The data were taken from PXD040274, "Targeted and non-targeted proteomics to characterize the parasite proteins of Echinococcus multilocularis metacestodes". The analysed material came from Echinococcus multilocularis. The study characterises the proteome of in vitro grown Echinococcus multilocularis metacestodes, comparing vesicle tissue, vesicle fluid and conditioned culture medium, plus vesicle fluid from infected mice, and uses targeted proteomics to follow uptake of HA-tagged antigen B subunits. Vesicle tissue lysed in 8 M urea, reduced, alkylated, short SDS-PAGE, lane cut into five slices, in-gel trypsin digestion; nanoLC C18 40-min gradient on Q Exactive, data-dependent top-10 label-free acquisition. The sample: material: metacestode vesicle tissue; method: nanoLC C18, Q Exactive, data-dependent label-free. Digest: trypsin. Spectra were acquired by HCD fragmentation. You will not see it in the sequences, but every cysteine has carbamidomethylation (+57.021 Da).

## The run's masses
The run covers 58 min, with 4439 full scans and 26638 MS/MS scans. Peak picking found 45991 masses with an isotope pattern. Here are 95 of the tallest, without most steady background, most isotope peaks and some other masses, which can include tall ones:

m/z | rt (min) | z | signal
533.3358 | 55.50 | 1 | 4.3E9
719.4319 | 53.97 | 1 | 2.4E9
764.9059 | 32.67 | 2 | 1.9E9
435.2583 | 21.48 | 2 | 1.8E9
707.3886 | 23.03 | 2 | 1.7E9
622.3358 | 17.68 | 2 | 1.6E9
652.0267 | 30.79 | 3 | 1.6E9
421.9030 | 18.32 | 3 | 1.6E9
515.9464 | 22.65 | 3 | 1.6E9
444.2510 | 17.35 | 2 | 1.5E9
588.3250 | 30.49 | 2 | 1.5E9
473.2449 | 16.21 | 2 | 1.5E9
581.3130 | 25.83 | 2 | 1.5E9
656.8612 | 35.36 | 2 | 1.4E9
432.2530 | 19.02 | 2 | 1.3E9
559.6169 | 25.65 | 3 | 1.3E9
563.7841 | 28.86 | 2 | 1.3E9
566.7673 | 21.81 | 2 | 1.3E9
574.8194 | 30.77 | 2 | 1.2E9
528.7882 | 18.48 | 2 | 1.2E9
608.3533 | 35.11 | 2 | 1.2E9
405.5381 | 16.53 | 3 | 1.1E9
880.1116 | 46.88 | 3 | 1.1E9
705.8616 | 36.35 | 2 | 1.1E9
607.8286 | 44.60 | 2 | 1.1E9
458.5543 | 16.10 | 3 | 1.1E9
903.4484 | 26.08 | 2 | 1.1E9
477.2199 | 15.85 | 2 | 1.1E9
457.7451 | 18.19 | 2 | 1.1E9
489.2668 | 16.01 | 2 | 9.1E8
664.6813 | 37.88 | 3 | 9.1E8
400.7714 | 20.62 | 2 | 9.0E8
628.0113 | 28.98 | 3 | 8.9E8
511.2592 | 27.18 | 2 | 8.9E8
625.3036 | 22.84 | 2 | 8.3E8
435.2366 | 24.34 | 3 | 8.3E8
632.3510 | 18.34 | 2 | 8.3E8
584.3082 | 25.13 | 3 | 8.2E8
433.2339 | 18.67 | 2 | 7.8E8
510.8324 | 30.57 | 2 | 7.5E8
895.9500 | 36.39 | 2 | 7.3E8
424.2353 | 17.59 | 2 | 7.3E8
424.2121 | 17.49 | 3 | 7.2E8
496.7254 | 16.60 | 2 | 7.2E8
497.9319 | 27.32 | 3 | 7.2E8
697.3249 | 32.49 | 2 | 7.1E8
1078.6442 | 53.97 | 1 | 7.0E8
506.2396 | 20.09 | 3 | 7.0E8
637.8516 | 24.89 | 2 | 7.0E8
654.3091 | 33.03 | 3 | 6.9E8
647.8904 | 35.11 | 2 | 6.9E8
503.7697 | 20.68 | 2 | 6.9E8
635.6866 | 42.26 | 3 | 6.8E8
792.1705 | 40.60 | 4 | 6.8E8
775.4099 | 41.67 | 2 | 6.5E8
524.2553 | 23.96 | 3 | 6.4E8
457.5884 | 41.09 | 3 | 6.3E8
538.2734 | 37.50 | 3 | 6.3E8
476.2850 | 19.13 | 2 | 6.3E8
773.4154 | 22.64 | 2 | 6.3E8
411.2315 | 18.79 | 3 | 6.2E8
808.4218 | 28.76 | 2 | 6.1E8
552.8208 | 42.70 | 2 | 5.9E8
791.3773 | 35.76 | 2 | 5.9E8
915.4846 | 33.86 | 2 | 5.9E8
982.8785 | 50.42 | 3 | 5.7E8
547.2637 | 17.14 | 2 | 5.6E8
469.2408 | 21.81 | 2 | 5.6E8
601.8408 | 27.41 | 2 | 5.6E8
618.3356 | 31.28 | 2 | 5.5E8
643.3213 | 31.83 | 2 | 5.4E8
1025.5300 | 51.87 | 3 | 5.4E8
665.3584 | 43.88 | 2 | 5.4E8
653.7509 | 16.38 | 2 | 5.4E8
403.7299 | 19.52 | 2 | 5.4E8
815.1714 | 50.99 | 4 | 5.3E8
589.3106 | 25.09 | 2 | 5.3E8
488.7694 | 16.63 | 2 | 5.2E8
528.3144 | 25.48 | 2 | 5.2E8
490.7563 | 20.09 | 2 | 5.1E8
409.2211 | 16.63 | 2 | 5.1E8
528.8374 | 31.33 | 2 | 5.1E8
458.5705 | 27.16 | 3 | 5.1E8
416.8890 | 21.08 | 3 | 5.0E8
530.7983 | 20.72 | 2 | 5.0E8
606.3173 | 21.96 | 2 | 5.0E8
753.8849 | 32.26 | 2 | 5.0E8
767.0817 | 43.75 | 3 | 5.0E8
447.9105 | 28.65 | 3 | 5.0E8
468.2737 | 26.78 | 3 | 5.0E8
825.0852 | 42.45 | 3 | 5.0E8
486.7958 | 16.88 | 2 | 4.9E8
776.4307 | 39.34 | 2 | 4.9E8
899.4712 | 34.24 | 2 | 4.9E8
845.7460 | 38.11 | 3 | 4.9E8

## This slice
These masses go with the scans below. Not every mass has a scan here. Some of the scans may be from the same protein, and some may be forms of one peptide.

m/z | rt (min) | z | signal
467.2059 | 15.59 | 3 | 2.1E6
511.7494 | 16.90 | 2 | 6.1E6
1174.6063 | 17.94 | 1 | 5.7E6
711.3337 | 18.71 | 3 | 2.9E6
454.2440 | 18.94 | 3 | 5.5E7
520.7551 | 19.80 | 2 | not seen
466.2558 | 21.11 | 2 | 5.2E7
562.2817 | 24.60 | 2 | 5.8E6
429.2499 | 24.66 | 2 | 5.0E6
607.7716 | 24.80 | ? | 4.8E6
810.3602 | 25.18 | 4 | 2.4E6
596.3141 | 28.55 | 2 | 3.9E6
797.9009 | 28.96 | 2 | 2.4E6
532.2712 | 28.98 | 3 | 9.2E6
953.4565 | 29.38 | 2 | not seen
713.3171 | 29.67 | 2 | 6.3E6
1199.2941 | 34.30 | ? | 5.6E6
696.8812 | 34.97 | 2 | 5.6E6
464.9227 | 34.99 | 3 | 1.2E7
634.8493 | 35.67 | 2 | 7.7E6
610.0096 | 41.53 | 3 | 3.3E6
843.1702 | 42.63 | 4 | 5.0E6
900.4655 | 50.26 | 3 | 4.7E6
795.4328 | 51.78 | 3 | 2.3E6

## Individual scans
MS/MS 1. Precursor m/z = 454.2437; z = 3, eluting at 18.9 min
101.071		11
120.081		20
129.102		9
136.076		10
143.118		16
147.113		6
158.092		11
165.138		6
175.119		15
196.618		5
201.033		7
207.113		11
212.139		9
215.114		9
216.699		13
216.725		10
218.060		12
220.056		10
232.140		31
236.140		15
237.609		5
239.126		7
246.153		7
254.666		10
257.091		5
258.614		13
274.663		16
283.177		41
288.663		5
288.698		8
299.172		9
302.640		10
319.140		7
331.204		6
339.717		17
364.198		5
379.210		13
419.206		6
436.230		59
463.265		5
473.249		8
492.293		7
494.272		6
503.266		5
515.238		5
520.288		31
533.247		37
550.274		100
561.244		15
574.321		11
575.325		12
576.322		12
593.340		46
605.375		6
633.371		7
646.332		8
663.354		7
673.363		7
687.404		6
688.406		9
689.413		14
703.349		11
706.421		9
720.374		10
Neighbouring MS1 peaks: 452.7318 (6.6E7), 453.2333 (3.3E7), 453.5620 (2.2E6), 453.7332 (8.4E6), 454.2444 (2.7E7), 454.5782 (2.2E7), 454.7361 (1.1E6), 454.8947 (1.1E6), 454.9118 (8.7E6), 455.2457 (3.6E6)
Proposed sequence: TNNWRLASSRR - outside chance, 30%; or none of these - favoured, 70%
Source protein: Metal transporter cnnm2 (EmuJ_000779900, A0A068YAD2), if the peptide is right
Matched peaks: {"y(1)": 175.119, "y(5)": 576.322, "y(5)++": 288.663, "y(6)": 689.413, "y(1)-NH3": 158.092}

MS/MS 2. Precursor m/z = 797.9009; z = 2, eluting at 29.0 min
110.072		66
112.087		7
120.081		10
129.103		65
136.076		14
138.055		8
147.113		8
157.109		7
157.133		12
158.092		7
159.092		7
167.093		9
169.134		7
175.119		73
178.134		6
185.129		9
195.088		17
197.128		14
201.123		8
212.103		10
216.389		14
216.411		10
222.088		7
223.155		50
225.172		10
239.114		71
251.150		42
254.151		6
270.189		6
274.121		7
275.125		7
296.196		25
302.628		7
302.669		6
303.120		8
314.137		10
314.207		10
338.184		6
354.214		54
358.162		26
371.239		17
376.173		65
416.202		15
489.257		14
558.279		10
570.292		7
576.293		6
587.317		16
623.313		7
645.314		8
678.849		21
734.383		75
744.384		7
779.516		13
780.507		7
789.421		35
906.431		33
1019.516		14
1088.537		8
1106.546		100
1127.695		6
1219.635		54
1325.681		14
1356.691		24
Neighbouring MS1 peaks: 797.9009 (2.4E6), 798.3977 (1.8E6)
Proposed sequence: THHISIGDFPSIDR - secure, 99%
Source protein: Receptor Mediated Endocytosis family member (EmuJ_000851900, A0A068Y8S1)
Matched peaks: {"y(1)": 175.119, "y(5)": 587.317, "y(6)": 734.383, "y(8)": 906.431, "y(9)": 1019.516, "y(10)": 1106.546, "y(11)": 1219.635, "y(12)": 1356.691, "y(12)++": 678.849, "b(2)": 239.114, "b(3)": 376.173, "b(4)": 489.257, "b(5)": 576.293, "y(1)-H2O": 157.109, "y(1)-NH3": 158.092, "y(5)-NH3": 570.292, "y(7)-H2O++": 416.202, "y(10)-H2O": 1088.537, "b(3)-H2O": 358.162, "b(5)-H2O": 558.279, "IS internal": 201.123, "HI-CO internal": 223.155, "HI internal": 251.150, "HH internal": 275.125, "ISI-H2O internal": 296.196, "ISI internal": 314.207, "HIS internal": 338.184, "imm. H": 110.072, "imm. R-NH3": 112.087, "imm. F": 120.081}

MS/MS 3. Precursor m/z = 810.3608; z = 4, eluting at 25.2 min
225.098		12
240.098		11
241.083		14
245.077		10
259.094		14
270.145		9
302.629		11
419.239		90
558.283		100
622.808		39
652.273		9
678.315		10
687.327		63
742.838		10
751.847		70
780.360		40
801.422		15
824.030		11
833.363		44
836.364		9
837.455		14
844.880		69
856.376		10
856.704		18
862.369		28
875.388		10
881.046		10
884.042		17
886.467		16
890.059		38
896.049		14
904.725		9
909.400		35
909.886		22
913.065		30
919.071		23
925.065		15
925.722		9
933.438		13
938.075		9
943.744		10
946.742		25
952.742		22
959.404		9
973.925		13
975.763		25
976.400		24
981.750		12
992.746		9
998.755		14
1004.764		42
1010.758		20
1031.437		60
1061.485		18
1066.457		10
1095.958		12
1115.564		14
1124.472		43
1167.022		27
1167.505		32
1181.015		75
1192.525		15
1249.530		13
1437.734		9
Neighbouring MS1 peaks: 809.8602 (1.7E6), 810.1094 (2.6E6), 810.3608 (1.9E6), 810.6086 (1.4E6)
Proposed sequence: none found

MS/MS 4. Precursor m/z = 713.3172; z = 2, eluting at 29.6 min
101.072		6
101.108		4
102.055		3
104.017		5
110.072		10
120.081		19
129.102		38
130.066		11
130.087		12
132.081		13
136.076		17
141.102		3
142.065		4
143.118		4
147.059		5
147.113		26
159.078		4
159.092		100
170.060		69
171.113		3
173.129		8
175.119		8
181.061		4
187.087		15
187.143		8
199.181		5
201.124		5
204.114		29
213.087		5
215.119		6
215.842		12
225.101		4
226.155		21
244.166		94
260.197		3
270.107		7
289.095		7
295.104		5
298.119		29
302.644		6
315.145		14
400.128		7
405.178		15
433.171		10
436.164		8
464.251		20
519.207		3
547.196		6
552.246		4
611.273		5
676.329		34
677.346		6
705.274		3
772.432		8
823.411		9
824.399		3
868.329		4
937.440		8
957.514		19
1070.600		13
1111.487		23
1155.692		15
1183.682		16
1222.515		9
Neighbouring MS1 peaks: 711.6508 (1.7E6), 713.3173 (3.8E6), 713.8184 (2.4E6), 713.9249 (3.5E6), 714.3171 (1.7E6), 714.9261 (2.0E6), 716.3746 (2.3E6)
Proposed sequence: no peptide assigned

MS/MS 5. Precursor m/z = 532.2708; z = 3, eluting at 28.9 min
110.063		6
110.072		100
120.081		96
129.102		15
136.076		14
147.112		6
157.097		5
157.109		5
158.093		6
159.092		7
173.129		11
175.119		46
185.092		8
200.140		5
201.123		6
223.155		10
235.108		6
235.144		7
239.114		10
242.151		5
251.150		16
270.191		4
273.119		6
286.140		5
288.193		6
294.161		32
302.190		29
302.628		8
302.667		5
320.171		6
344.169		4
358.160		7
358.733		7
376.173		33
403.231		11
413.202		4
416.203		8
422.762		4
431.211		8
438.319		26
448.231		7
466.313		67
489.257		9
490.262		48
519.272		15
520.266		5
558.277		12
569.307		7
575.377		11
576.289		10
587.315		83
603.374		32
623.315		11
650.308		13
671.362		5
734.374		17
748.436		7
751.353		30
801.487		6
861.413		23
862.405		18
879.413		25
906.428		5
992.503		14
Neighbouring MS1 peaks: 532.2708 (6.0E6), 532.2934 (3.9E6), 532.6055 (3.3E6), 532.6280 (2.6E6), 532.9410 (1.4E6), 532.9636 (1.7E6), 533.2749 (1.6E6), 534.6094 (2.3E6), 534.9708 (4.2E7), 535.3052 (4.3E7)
The same neutral mass as scan 2, at another charge and at about the same time. The peaks in common include scan 2's b(2), b(3), b(4), b(5), y(1), y(5) and y(8).
Proposed sequence: THHISIGDFPSIDR - secure, 99%
Source protein: Receptor Mediated Endocytosis family member (EmuJ_000851900, A0A068Y8S1)
Matched peaks: {"y(1)": 175.119, "y(3)": 403.231, "y(4)": 490.262, "y(5)": 587.315, "y(5)++": 294.161, "y(8)": 906.428, "b(2)": 239.114, "b(3)": 376.173, "b(4)": 489.257, "b(5)": 576.289, "b(8)": 861.413, "b(8)++": 431.211, "y(1)-H2O": 157.109, "y(1)-NH3": 158.093, "y(2)-NH3": 273.119, "y(5)-H2O": 569.307, "y(7)-H2O++": 416.203, "b(3)-H2O": 358.160, "b(5)-H2O": 558.277, "b(6)-H2O": 671.362, "PS-CO internal": 157.097, "IS-CO internal": 173.129, "PS internal": 185.092, "IS internal": 201.123, "HI-CO internal": 223.155, "HI internal": 251.150, "IGD internal": 286.140, "PSID internal": 413.202, "imm. H": 110.072, "imm. F": 120.081}

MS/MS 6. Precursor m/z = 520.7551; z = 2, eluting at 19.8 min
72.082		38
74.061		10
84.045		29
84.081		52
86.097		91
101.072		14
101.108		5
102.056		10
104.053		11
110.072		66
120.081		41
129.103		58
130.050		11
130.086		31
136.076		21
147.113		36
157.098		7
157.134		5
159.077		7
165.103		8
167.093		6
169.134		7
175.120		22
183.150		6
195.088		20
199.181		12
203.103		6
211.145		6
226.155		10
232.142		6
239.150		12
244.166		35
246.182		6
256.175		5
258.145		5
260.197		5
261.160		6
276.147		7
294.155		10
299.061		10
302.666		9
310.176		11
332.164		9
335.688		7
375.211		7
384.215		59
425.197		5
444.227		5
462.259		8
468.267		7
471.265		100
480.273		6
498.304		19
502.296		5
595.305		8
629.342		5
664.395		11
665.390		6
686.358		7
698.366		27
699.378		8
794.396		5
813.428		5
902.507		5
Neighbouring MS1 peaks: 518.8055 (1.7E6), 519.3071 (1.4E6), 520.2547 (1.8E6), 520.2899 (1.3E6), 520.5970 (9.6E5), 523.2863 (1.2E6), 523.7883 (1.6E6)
Proposed sequence: no confident match
Several fragments fit a peptide of similar m/z: HGVMIGAQVK, charge 2, m/z 520.29; its peaks: y(1) 147.113, b(2) 195.088, y(2) 246.182, b(3) 294.155, b(4) 425.197, y(5) 502.296, b(6) 595.305, b(8) 794.396, y(9) 902.507

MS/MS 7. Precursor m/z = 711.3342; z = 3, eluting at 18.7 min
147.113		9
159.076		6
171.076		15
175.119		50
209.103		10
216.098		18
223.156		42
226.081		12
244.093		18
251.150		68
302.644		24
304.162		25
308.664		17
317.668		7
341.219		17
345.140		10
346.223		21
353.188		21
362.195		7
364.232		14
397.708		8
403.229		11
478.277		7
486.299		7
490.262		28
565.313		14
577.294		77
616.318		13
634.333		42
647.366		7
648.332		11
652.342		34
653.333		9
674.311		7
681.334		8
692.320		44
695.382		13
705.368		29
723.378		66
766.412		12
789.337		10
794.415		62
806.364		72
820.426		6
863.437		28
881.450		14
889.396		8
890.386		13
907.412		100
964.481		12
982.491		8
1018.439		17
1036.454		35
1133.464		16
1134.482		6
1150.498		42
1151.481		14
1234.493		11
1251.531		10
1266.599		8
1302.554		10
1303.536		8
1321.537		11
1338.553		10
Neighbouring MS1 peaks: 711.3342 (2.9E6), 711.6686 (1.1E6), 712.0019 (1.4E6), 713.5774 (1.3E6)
Proposed sequence: HLLGGSSAASTNETNDSSVER - secure, 99%
Source protein: DNA binding SAP (EmuJ_001144550, A0A068YFU4)
Matched peaks: {"y(1)": 175.119, "y(2)": 304.162, "y(3)": 403.229, "y(4)": 490.262, "y(5)": 577.294, "y(6)": 692.320, "y(7)": 806.364, "y(8)": 907.412, "y(9)": 1036.454, "y(10)": 1150.498, "b(2)": 251.150, "b(3)": 364.232, "b(5)": 478.277, "b(6)": 565.313, "b(7)": 652.342, "b(8)": 723.378, "b(8)++": 362.195, "b(9)": 794.415, "b(9)++": 397.708, "b(10)": 881.450, "b(11)": 982.491, "y(6)-H2O": 674.311, "y(7)-NH3": 789.337, "y(8)-H2O": 889.396, "y(8)-NH3": 890.386, "y(9)-H2O": 1018.439, "y(10)-NH3": 1133.464, "b(3)-H2O": 346.223, "b(7)-H2O": 634.333, "b(7)-H2O++": 317.668, "b(8)-H2O": 705.368, "b(8)-H2O++": 353.188, "b(10)-H2O": 863.437, "b(11)-H2O": 964.481, "a(2)": 223.156, "a(8)": 695.382, "SA internal": 159.076, "TN internal": 216.098, "NE-H2O internal": 226.081, "NE internal": 244.093, "LLGG internal": 341.219, "TNE internal": 345.140}

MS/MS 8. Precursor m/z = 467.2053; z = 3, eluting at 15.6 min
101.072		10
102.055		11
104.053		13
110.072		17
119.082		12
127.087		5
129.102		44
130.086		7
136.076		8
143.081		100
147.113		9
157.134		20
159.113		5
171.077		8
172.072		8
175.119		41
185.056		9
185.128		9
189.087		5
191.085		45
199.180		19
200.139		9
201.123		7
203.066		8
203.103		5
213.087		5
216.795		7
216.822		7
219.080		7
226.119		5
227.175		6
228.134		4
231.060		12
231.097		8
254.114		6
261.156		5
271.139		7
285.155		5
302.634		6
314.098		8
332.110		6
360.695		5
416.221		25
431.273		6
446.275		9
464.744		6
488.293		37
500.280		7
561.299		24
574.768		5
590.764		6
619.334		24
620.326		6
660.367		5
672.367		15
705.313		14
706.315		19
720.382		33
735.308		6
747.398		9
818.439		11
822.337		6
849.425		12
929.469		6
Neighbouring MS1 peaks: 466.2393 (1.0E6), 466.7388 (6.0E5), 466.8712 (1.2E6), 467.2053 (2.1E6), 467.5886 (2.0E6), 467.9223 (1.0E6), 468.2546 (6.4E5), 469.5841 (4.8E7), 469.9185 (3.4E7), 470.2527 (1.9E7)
Proposed sequence: SMDDTETMGGAKR at M+1 - secure, 99%
Source protein: DNA binding SAP (EmuJ_001144550, A0A068YFU4)
Matched peaks: {"y(1)": 175.119, "y(4)": 431.273, "y(5)": 488.293, "y(6)": 619.334, "y(7)": 720.382, "y(7)++": 360.695, "y(8)": 849.425, "y(11)++": 590.764, "b(2)": 219.080, "a(2)": 191.085, "DDT-H2O internal": 314.098, "DDT internal": 332.110, "imm. E": 102.055, "imm. M": 104.053}

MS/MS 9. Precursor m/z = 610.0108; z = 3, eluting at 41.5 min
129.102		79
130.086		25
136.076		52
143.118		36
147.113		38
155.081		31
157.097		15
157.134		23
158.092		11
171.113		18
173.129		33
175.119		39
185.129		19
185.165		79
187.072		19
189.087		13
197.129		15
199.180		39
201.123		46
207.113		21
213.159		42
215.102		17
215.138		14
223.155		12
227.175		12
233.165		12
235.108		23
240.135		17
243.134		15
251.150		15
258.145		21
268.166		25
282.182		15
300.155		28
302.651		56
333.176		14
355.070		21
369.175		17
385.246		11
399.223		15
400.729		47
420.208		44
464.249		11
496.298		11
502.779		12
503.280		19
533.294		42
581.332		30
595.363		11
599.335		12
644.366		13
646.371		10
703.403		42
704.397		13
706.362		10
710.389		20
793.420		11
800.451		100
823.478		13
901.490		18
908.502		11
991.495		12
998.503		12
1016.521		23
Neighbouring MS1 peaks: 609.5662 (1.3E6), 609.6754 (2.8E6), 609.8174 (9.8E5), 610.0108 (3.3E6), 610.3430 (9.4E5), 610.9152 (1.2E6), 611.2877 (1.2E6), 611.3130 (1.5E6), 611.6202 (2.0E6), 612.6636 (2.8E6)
Proposed sequence: VLEGISLVDTPGILSGEK at M+1 - secure, 99%
Source protein: Receptor Mediated Endocytosis family member (EmuJ_000851900, A0A068Y8S1)
Matched peaks: {"y(1)": 147.113, "y(3)": 333.176, "y(4)": 420.208, "y(5)": 533.294, "y(6)": 646.371, "y(7)": 703.403, "y(8)": 800.451, "y(8)++": 400.729, "y(9)": 901.490, "y(10)": 1016.521, "b(2)": 213.159, "b(4)": 399.223, "b(6)": 599.335, "y(1)-H2O": 129.102, "y(1)-NH3": 130.086, "y(2)-H2O": 258.145, "y(10)-H2O": 998.503, "b(6)-H2O": 581.332, "b(9)-H2O": 908.502, "a(2)": 185.165, "PGI internal": 268.166, "LEG internal": 300.155}

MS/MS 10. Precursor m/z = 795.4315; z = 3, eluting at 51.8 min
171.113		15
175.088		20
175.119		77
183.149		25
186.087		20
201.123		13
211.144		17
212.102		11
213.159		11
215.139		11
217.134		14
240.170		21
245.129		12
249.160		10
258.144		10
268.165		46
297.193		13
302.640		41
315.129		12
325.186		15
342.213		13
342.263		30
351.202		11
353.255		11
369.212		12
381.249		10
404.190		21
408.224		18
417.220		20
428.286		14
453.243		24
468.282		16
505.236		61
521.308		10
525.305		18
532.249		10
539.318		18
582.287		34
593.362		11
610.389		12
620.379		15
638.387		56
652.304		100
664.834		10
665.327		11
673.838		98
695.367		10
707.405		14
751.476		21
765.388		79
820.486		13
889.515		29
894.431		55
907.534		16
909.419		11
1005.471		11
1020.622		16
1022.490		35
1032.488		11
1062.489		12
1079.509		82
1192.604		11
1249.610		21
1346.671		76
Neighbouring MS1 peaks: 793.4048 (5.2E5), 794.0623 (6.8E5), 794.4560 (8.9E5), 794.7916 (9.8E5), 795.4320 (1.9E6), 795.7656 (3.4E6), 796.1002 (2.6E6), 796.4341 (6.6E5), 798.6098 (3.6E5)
Proposed sequence: IGPLSAVLSSIPGLGQELFTNDR - secure, 99%
Source protein: Signal recognition particle 54 kDa protein (EmuJ_000163100, A0A087W017)
Matched peaks: {"y(1)": 175.119, "y(3)": 404.190, "y(4)": 505.236, "y(5)": 652.304, "y(6)": 765.388, "y(7)": 894.431, "y(8)": 1022.490, "y(9)": 1079.509, "y(10)": 1192.604, "y(11)": 1249.610, "y(12)": 1346.671, "y(12)++": 673.838, "b(2)": 171.113, "b(3)": 268.165, "b(4)": 381.249, "b(5)": 468.282, "b(6)": 539.318, "b(7)": 638.387, "b(8)": 751.476, "y(8)-NH3": 1005.471, "y(9)-NH3": 1062.489, "y(12)-H2O++": 664.834, "y(12)-NH3++": 665.327, "b(6)-H2O": 521.308, "b(7)-H2O": 620.379, "b(9)-H2O": 820.486, "a(3)": 240.170, "a(4)": 353.255, "a(7)": 610.389, "PL-CO internal": 183.149, "GQ internal": 186.087, "LS internal": 201.123, "PL internal": 211.144, "VL internal": 213.159, "SAV internal": 258.144, "GQE internal": 315.129, "PGLG internal": 325.186, "PLSA internal": 369.212, "PGLGQ internal": 453.243, "PGLGQE internal": 582.287}

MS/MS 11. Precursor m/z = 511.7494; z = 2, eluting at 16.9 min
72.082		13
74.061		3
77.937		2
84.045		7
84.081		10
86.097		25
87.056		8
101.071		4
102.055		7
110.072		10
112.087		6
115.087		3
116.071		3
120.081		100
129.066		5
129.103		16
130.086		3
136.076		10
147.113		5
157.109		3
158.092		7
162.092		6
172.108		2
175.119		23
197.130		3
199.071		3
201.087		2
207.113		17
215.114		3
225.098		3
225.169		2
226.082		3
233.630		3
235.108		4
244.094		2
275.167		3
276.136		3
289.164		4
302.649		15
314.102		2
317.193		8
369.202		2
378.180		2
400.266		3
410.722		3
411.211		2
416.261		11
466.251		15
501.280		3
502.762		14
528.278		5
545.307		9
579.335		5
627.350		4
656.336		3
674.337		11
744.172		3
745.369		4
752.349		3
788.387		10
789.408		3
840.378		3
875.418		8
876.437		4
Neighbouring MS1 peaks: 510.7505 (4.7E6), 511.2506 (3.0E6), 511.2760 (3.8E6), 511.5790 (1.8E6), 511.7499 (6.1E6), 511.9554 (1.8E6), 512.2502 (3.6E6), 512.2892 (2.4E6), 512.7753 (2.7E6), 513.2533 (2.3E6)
Proposed sequence: FSNEEVAAR - secure, 99%
Source protein: DNA binding SAP (EmuJ_001144550, A0A068YFU4)
Matched peaks: {"y(1)": 175.119, "y(3)": 317.193, "y(4)": 416.261, "y(5)": 545.307, "y(6)": 674.337, "y(7)": 788.387, "y(8)": 875.418, "b(2)": 235.108, "y(1)-H2O": 157.109, "y(1)-NH3": 158.092, "y(5)-NH3": 528.278, "y(6)-H2O": 656.336, "a(2)": 207.113, "NE-H2O internal": 226.082, "NE internal": 244.094, "imm. V": 72.082, "imm. E-H2O": 84.045, "imm. N": 87.056, "imm. E": 102.055, "imm. R-NH3": 112.087, "imm. F": 120.081}

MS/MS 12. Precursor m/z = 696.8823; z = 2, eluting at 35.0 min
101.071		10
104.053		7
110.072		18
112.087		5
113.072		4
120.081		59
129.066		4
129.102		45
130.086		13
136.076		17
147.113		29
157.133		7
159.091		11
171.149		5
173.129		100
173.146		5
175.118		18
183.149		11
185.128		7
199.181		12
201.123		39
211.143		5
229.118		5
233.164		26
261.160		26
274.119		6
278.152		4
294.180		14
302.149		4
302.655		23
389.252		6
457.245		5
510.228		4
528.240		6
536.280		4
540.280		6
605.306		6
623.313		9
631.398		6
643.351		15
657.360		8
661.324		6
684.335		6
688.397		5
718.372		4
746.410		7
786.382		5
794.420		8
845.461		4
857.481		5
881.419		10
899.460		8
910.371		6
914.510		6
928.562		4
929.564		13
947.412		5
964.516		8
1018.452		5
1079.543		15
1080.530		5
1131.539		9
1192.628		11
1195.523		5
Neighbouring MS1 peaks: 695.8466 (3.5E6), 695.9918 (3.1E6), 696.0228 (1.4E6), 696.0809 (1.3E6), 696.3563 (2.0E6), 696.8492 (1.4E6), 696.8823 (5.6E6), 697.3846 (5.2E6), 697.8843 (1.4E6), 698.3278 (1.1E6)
Proposed sequence: TVIDGLHSLYFK - secure, 99%
Source protein: Receptor Mediated Endocytosis family member (EmuJ_000851900, A0A068Y8S1)
Matched peaks: {"y(1)": 147.113, "y(2)": 294.180, "y(3)": 457.245, "y(5)": 657.360, "y(6)": 794.420, "y(8)": 964.516, "y(9)": 1079.543, "y(9)++": 540.280, "y(10)": 1192.628, "b(2)": 201.123, "y(1)-H2O": 129.102, "y(1)-NH3": 130.086, "a(2)": 173.129, "ID internal": 229.118, "imm. H": 110.072, "imm. F": 120.081, "imm. Y": 136.076}

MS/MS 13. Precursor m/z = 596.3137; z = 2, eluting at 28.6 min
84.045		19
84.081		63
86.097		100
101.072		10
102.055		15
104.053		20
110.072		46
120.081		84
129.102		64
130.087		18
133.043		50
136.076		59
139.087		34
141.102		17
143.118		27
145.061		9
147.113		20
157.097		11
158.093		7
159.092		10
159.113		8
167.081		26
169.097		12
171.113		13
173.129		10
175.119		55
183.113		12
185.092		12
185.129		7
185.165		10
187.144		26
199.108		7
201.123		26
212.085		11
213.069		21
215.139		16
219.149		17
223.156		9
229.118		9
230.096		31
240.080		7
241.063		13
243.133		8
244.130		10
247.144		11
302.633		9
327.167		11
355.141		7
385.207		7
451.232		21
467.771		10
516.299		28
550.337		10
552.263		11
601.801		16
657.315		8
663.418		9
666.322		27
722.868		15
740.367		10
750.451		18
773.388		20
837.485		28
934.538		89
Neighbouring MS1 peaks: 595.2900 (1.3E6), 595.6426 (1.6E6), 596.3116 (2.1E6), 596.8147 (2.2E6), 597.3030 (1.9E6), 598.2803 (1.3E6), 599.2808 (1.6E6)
Proposed sequence: CPPSSLVYIR - secure, 99%
Source protein: DNA binding SAP (EmuJ_001144550, A0A068YFU4)
Matched peaks: {"y(1)": 175.119, "y(4)": 550.337, "y(5)": 663.418, "y(6)": 750.451, "y(7)": 837.485, "y(8)": 934.538, "y(8)++": 467.771, "y(9)++": 516.299, "b(3)": 355.141, "y(1)-NH3": 158.093, "b(2)-H2O": 240.080, "a(1)": 133.043, "a(2)": 230.096, "PSSL internal": 385.207, "imm. L/I": 86.097, "imm. Y": 136.076}

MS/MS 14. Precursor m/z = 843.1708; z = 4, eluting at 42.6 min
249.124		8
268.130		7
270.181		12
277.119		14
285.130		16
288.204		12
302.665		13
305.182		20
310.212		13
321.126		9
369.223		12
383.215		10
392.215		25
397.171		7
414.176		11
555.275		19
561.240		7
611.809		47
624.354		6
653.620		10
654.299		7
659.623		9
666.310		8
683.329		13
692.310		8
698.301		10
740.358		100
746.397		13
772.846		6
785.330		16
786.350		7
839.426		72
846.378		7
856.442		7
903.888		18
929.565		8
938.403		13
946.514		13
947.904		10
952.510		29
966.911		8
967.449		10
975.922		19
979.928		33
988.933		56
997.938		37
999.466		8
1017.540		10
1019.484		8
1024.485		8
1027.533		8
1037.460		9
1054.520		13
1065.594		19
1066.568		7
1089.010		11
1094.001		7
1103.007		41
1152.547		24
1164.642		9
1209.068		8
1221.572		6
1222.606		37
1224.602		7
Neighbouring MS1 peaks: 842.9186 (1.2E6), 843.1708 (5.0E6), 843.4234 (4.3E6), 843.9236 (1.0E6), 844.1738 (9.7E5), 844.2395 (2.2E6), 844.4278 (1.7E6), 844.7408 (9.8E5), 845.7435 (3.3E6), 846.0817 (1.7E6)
Proposed sequence: FHEFHSPPLEHADFDSTPIVLLVGQYSTGK at M+1 - secure, 99%
Source protein: Receptor Mediated Endocytosis family member (EmuJ_000851900, A0A068Y8S1)
Matched peaks: {"y(3)": 305.182, "y(4)": 392.215, "y(5)": 555.275, "y(6)": 683.329, "y(7)": 740.358, "y(8)": 839.426, "y(9)": 952.510, "y(10)": 1065.594, "y(11)": 1164.642, "b(2)": 285.130, "b(3)": 414.176, "b(4)": 561.240, "b(5)": 698.301, "b(6)": 785.330, "b(10)": 1221.572, "b(13)++": 772.846, "b(14)++": 846.378, "b(15)++": 903.888, "b(17)++": 997.938, "b(19)++": 1103.007, "b(20)++": 1152.547, "b(21)++": 1209.068, "y(6)-NH3": 666.310, "b(16)-H2O++": 938.403, "b(17)-H2O++": 988.933, "b(18)-H2O++": 1037.460, "b(19)-H2O++": 1094.001, "EF-CO internal": 249.124, "LVG internal": 270.181, "EF internal": 277.119, "PIV internal": 310.212}

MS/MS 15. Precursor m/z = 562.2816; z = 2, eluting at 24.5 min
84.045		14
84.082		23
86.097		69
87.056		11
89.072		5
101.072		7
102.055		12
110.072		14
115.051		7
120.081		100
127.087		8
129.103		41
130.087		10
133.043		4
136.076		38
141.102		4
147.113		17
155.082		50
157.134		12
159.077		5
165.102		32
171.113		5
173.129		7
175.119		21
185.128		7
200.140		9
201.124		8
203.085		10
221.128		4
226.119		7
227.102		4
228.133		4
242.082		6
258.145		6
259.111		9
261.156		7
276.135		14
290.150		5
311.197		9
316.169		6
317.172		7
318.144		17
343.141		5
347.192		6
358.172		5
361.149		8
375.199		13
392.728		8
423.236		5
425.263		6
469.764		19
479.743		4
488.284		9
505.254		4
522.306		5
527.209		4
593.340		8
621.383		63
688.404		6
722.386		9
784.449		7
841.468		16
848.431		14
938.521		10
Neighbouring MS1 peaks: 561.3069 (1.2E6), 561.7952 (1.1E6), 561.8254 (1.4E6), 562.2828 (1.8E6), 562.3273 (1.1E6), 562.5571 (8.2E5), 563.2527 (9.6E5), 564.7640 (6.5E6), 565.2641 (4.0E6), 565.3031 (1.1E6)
Proposed sequence: FQCSLLNNK - secure, 99%
Source protein: Receptor Mediated Endocytosis family member (EmuJ_000851900, A0A068Y8S1)
Matched peaks: {"y(1)": 147.113, "y(2)": 261.156, "y(3)": 375.199, "y(4)": 488.284, "y(6)": 688.404, "y(7)": 848.431, "b(2)": 276.135, "y(1)-H2O": 129.103, "y(1)-NH3": 130.087, "y(3)-NH3": 358.172, "y(8)-H2O++": 479.743, "b(2)-NH3": 259.111, "imm. Q-NH3": 84.045, "imm. K-NH3": 84.082, "imm. L/I": 86.097, "imm. N": 87.056, "imm. Q": 101.072, "imm. F": 120.081, "imm. C(cam)": 133.043}
Likely co-fragmented peptide: LAPGYPVHLR, charge 2, m/z 561.82; its peaks: y(1) 175.119, b(2) 185.128, y(3) 425.263, y(5) 621.383, y(6) 784.449, y(7) 841.468, y(8) 938.521

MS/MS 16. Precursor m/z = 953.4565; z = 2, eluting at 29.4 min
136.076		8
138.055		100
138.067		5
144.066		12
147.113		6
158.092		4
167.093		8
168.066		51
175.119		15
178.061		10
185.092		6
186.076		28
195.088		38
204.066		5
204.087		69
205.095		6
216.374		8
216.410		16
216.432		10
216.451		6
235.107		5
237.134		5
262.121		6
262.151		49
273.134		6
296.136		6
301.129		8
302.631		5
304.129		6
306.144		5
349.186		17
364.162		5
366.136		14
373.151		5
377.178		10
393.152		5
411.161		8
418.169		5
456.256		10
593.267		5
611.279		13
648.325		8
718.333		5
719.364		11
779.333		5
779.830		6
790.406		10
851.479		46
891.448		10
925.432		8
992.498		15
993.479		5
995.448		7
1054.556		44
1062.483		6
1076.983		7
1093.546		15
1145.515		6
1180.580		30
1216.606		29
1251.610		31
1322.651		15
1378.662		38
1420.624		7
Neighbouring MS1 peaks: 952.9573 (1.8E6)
Proposed sequence: FGGSSFAASTTTAATAVDSR at M+1 - secure, 99%
Source protein: DNA binding SAP (EmuJ_001144550, A0A068YFU4)
Matched peaks: {"y(1)": 175.119, "y(2)": 262.151, "y(3)": 377.178, "y(6)": 648.325, "y(7)": 719.364, "y(8)": 790.406, "y(9)": 891.448, "y(10)": 992.498, "y(11)": 1093.546, "y(12)": 1180.580, "y(13)": 1251.610, "y(14)": 1322.651, "b(2)": 205.095, "b(3)": 262.121, "y(1)-NH3": 158.092, "b(5)-H2O": 418.169, "SFA internal": 306.144}

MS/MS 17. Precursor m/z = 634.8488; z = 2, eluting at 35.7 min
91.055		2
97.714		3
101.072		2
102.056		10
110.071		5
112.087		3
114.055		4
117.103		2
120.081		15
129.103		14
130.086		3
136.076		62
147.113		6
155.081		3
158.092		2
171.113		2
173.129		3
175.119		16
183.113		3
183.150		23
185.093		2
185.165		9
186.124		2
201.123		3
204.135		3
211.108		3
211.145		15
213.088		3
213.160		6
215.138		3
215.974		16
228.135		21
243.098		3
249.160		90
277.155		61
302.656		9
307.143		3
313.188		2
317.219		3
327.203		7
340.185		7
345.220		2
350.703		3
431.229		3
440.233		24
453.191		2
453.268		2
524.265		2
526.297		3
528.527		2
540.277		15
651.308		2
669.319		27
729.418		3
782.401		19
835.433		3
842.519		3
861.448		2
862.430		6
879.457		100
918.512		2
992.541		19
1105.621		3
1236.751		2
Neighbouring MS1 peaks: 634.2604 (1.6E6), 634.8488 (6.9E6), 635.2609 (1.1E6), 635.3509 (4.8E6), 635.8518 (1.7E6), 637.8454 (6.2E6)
Proposed sequence: YLLPLETTYR - secure, 99%
Source protein: Receptor Mediated Endocytosis family member (EmuJ_000851900, A0A068Y8S1)
Matched peaks: {"y(1)": 175.119, "y(4)": 540.277, "y(5)": 669.319, "y(6)": 782.401, "y(7)": 879.457, "y(7)++": 440.233, "y(8)": 992.541, "y(9)": 1105.621, "b(2)": 277.155, "b(6)": 729.418, "y(1)-NH3": 158.092, "y(5)-H2O": 651.308, "y(7)-H2O": 861.448, "y(7)-NH3": 862.430, "y(7)-H2O++": 431.229, "a(2)": 249.160, "LP-CO internal": 183.150, "LP internal": 211.145, "PLE internal": 340.185, "LPLE internal": 453.268, "imm. E": 102.056, "imm. R-NH3": 112.087, "imm. Y": 136.076}

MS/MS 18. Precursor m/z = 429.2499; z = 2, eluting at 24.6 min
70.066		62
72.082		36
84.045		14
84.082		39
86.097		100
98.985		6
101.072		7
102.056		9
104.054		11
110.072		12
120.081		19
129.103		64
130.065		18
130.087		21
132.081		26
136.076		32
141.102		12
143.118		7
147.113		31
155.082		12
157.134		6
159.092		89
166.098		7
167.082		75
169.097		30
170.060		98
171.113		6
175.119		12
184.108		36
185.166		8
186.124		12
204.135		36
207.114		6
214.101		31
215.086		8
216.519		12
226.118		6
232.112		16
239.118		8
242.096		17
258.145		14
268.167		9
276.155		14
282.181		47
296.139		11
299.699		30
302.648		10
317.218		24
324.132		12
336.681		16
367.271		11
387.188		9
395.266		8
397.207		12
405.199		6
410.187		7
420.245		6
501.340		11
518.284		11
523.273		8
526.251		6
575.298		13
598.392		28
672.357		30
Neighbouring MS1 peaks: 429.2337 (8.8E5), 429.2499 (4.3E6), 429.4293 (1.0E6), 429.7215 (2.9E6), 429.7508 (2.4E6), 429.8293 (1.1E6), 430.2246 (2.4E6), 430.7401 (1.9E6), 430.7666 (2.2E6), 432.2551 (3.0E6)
Proposed sequence: QMPALIGK - secure, 99%
Source protein: Receptor Mediated Endocytosis family member (EmuJ_000851900, A0A068Y8S1)
Matched peaks: {"y(1)": 147.113, "y(2)": 204.135, "y(3)": 317.218, "y(5)": 501.340, "y(6)": 598.392, "y(6)++": 299.699, "y(1)-H2O": 129.103, "y(1)-NH3": 130.087, "y(2)-H2O": 186.124, "b(2)-H2O": 242.096, "b(4)-H2O": 410.187, "b(5)-H2O": 523.273, "a(1)": 101.072, "a(2)": 232.112, "parent-H2O++": 420.245, "PAL internal": 282.181, "PALI internal": 395.266, "imm. P": 70.066, "imm. Q-NH3": 84.045, "imm. K-NH3": 84.082, "imm. L/I": 86.097, "imm. M": 104.054}

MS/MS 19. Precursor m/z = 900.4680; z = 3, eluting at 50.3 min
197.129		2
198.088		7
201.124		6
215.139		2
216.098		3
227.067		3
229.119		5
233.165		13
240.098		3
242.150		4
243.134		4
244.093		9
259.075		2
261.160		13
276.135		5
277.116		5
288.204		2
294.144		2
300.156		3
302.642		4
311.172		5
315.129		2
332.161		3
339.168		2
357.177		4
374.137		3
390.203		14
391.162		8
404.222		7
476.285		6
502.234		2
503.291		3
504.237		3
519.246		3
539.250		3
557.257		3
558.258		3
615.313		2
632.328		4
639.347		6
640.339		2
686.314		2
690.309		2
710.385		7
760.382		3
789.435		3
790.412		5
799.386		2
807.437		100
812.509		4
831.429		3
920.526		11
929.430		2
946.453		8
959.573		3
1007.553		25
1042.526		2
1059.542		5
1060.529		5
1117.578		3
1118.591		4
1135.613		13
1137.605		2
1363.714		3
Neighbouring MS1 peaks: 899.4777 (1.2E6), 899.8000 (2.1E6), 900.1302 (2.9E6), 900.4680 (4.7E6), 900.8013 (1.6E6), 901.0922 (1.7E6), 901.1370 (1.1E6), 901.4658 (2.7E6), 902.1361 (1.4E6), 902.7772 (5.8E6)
Proposed sequence: LFELEQADLFQDLQSLPAYSTIR at M+2 - secure, 99%
Source protein: Receptor Mediated Endocytosis family member (EmuJ_000851900, A0A068Y8S1)
Matched peaks: {"y(2)": 288.204, "y(4)": 476.285, "y(5)": 639.347, "y(6)": 710.385, "y(7)": 807.437, "y(7)++": 404.222, "y(8)": 920.526, "y(9)": 1007.553, "y(10)": 1135.613, "y(12)": 1363.714, "b(2)": 261.160, "b(3)": 390.203, "b(4)": 503.291, "b(5)": 632.328, "b(6)": 760.382, "b(7)": 831.429, "b(8)": 946.453, "b(9)": 1059.542, "y(5)-H2O++": 311.172, "y(7)-H2O": 789.435, "y(7)-NH3": 790.412, "y(10)-NH3": 1118.591, "b(8)-NH3": 929.430, "a(2)": 233.165, "TI-H2O internal": 197.129, "QS-H2O internal": 198.088, "SL internal": 201.124, "TI internal": 215.139, "QS internal": 216.098, "DL internal": 229.119, "LQ internal": 242.150, "EL internal": 243.134, "QD internal": 244.093, "FQ internal": 276.135, "FE internal": 277.116, "ADL internal": 300.156, "QAD internal": 315.129, "PAY internal": 332.161, "QDL internal": 357.177, "FQD internal": 391.162, "FELE internal": 519.246}

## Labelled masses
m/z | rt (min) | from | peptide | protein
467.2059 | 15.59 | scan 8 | SMDDTETMGGAKR at M+1 | DNA binding SAP (A0A068YFU4)
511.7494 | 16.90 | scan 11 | FSNEEVAAR | DNA binding SAP (A0A068YFU4)
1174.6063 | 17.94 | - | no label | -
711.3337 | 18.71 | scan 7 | HLLGGSSAASTNETNDSSVER | DNA binding SAP (A0A068YFU4)
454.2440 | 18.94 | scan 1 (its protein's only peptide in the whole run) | TNNWRLASSRR (only a guess) | Metal transporter cnnm2 (A0A068YAD2), if the peptide is right (rests on one peptide)
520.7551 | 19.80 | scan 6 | no label | -
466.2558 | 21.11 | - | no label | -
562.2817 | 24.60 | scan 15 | FQCSLLNNK | Receptor Mediated Endocytosis family member (A0A068Y8S1)
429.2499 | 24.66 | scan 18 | QMPALIGK | Receptor Mediated Endocytosis family member (A0A068Y8S1)
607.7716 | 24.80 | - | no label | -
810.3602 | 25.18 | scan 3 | no label | -
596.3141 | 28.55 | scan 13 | CPPSSLVYIR | DNA binding SAP (A0A068YFU4)
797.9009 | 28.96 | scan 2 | THHISIGDFPSIDR | Receptor Mediated Endocytosis family member (A0A068Y8S1)
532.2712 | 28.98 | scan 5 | THHISIGDFPSIDR | Receptor Mediated Endocytosis family member (A0A068Y8S1)
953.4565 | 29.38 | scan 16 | FGGSSFAASTTTAATAVDSR at M+1 | DNA binding SAP (A0A068YFU4)
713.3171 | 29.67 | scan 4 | no label | -
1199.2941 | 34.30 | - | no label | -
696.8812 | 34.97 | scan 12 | TVIDGLHSLYFK | Receptor Mediated Endocytosis family member (A0A068Y8S1)
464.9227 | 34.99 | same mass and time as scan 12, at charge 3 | TVIDGLHSLYFK | Receptor Mediated Endocytosis family member (A0A068Y8S1)
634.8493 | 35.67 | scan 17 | YLLPLETTYR | Receptor Mediated Endocytosis family member (A0A068Y8S1)
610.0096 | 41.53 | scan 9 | VLEGISLVDTPGILSGEK at M+1 | Receptor Mediated Endocytosis family member (A0A068Y8S1)
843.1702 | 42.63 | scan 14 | FHEFHSPPLEHADFDSTPIVLLVGQYSTGK at M+1 | Receptor Mediated Endocytosis family member (A0A068Y8S1)
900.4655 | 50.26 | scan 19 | LFELEQADLFQDLQSLPAYSTIR at M+2 | Receptor Mediated Endocytosis family member (A0A068Y8S1)
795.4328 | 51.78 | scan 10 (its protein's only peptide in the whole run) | IGPLSAVLSSIPGLGQELFTNDR | Signal recognition particle 54 kDa protein (A0A087W017) (rests on one peptide)

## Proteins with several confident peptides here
- Scans 2, 5, 9, 12, 14, 15, 17, 18 and 19: 8 peptides of Receptor Mediated Endocytosis family member (EmuJ_000851900, A0A068Y8S1). These scans cover residues 19-70, 135-161, 269-291, 316-323 and 344-357 of its 563 residues.
- Scans 7, 8, 11, 13 and 16: 5 peptides of DNA binding SAP (EmuJ_001144550, A0A068YFU4). These scans cover residues 275-284, 322-330, 375-395, 401-413 and 571-590 of its 609 residues.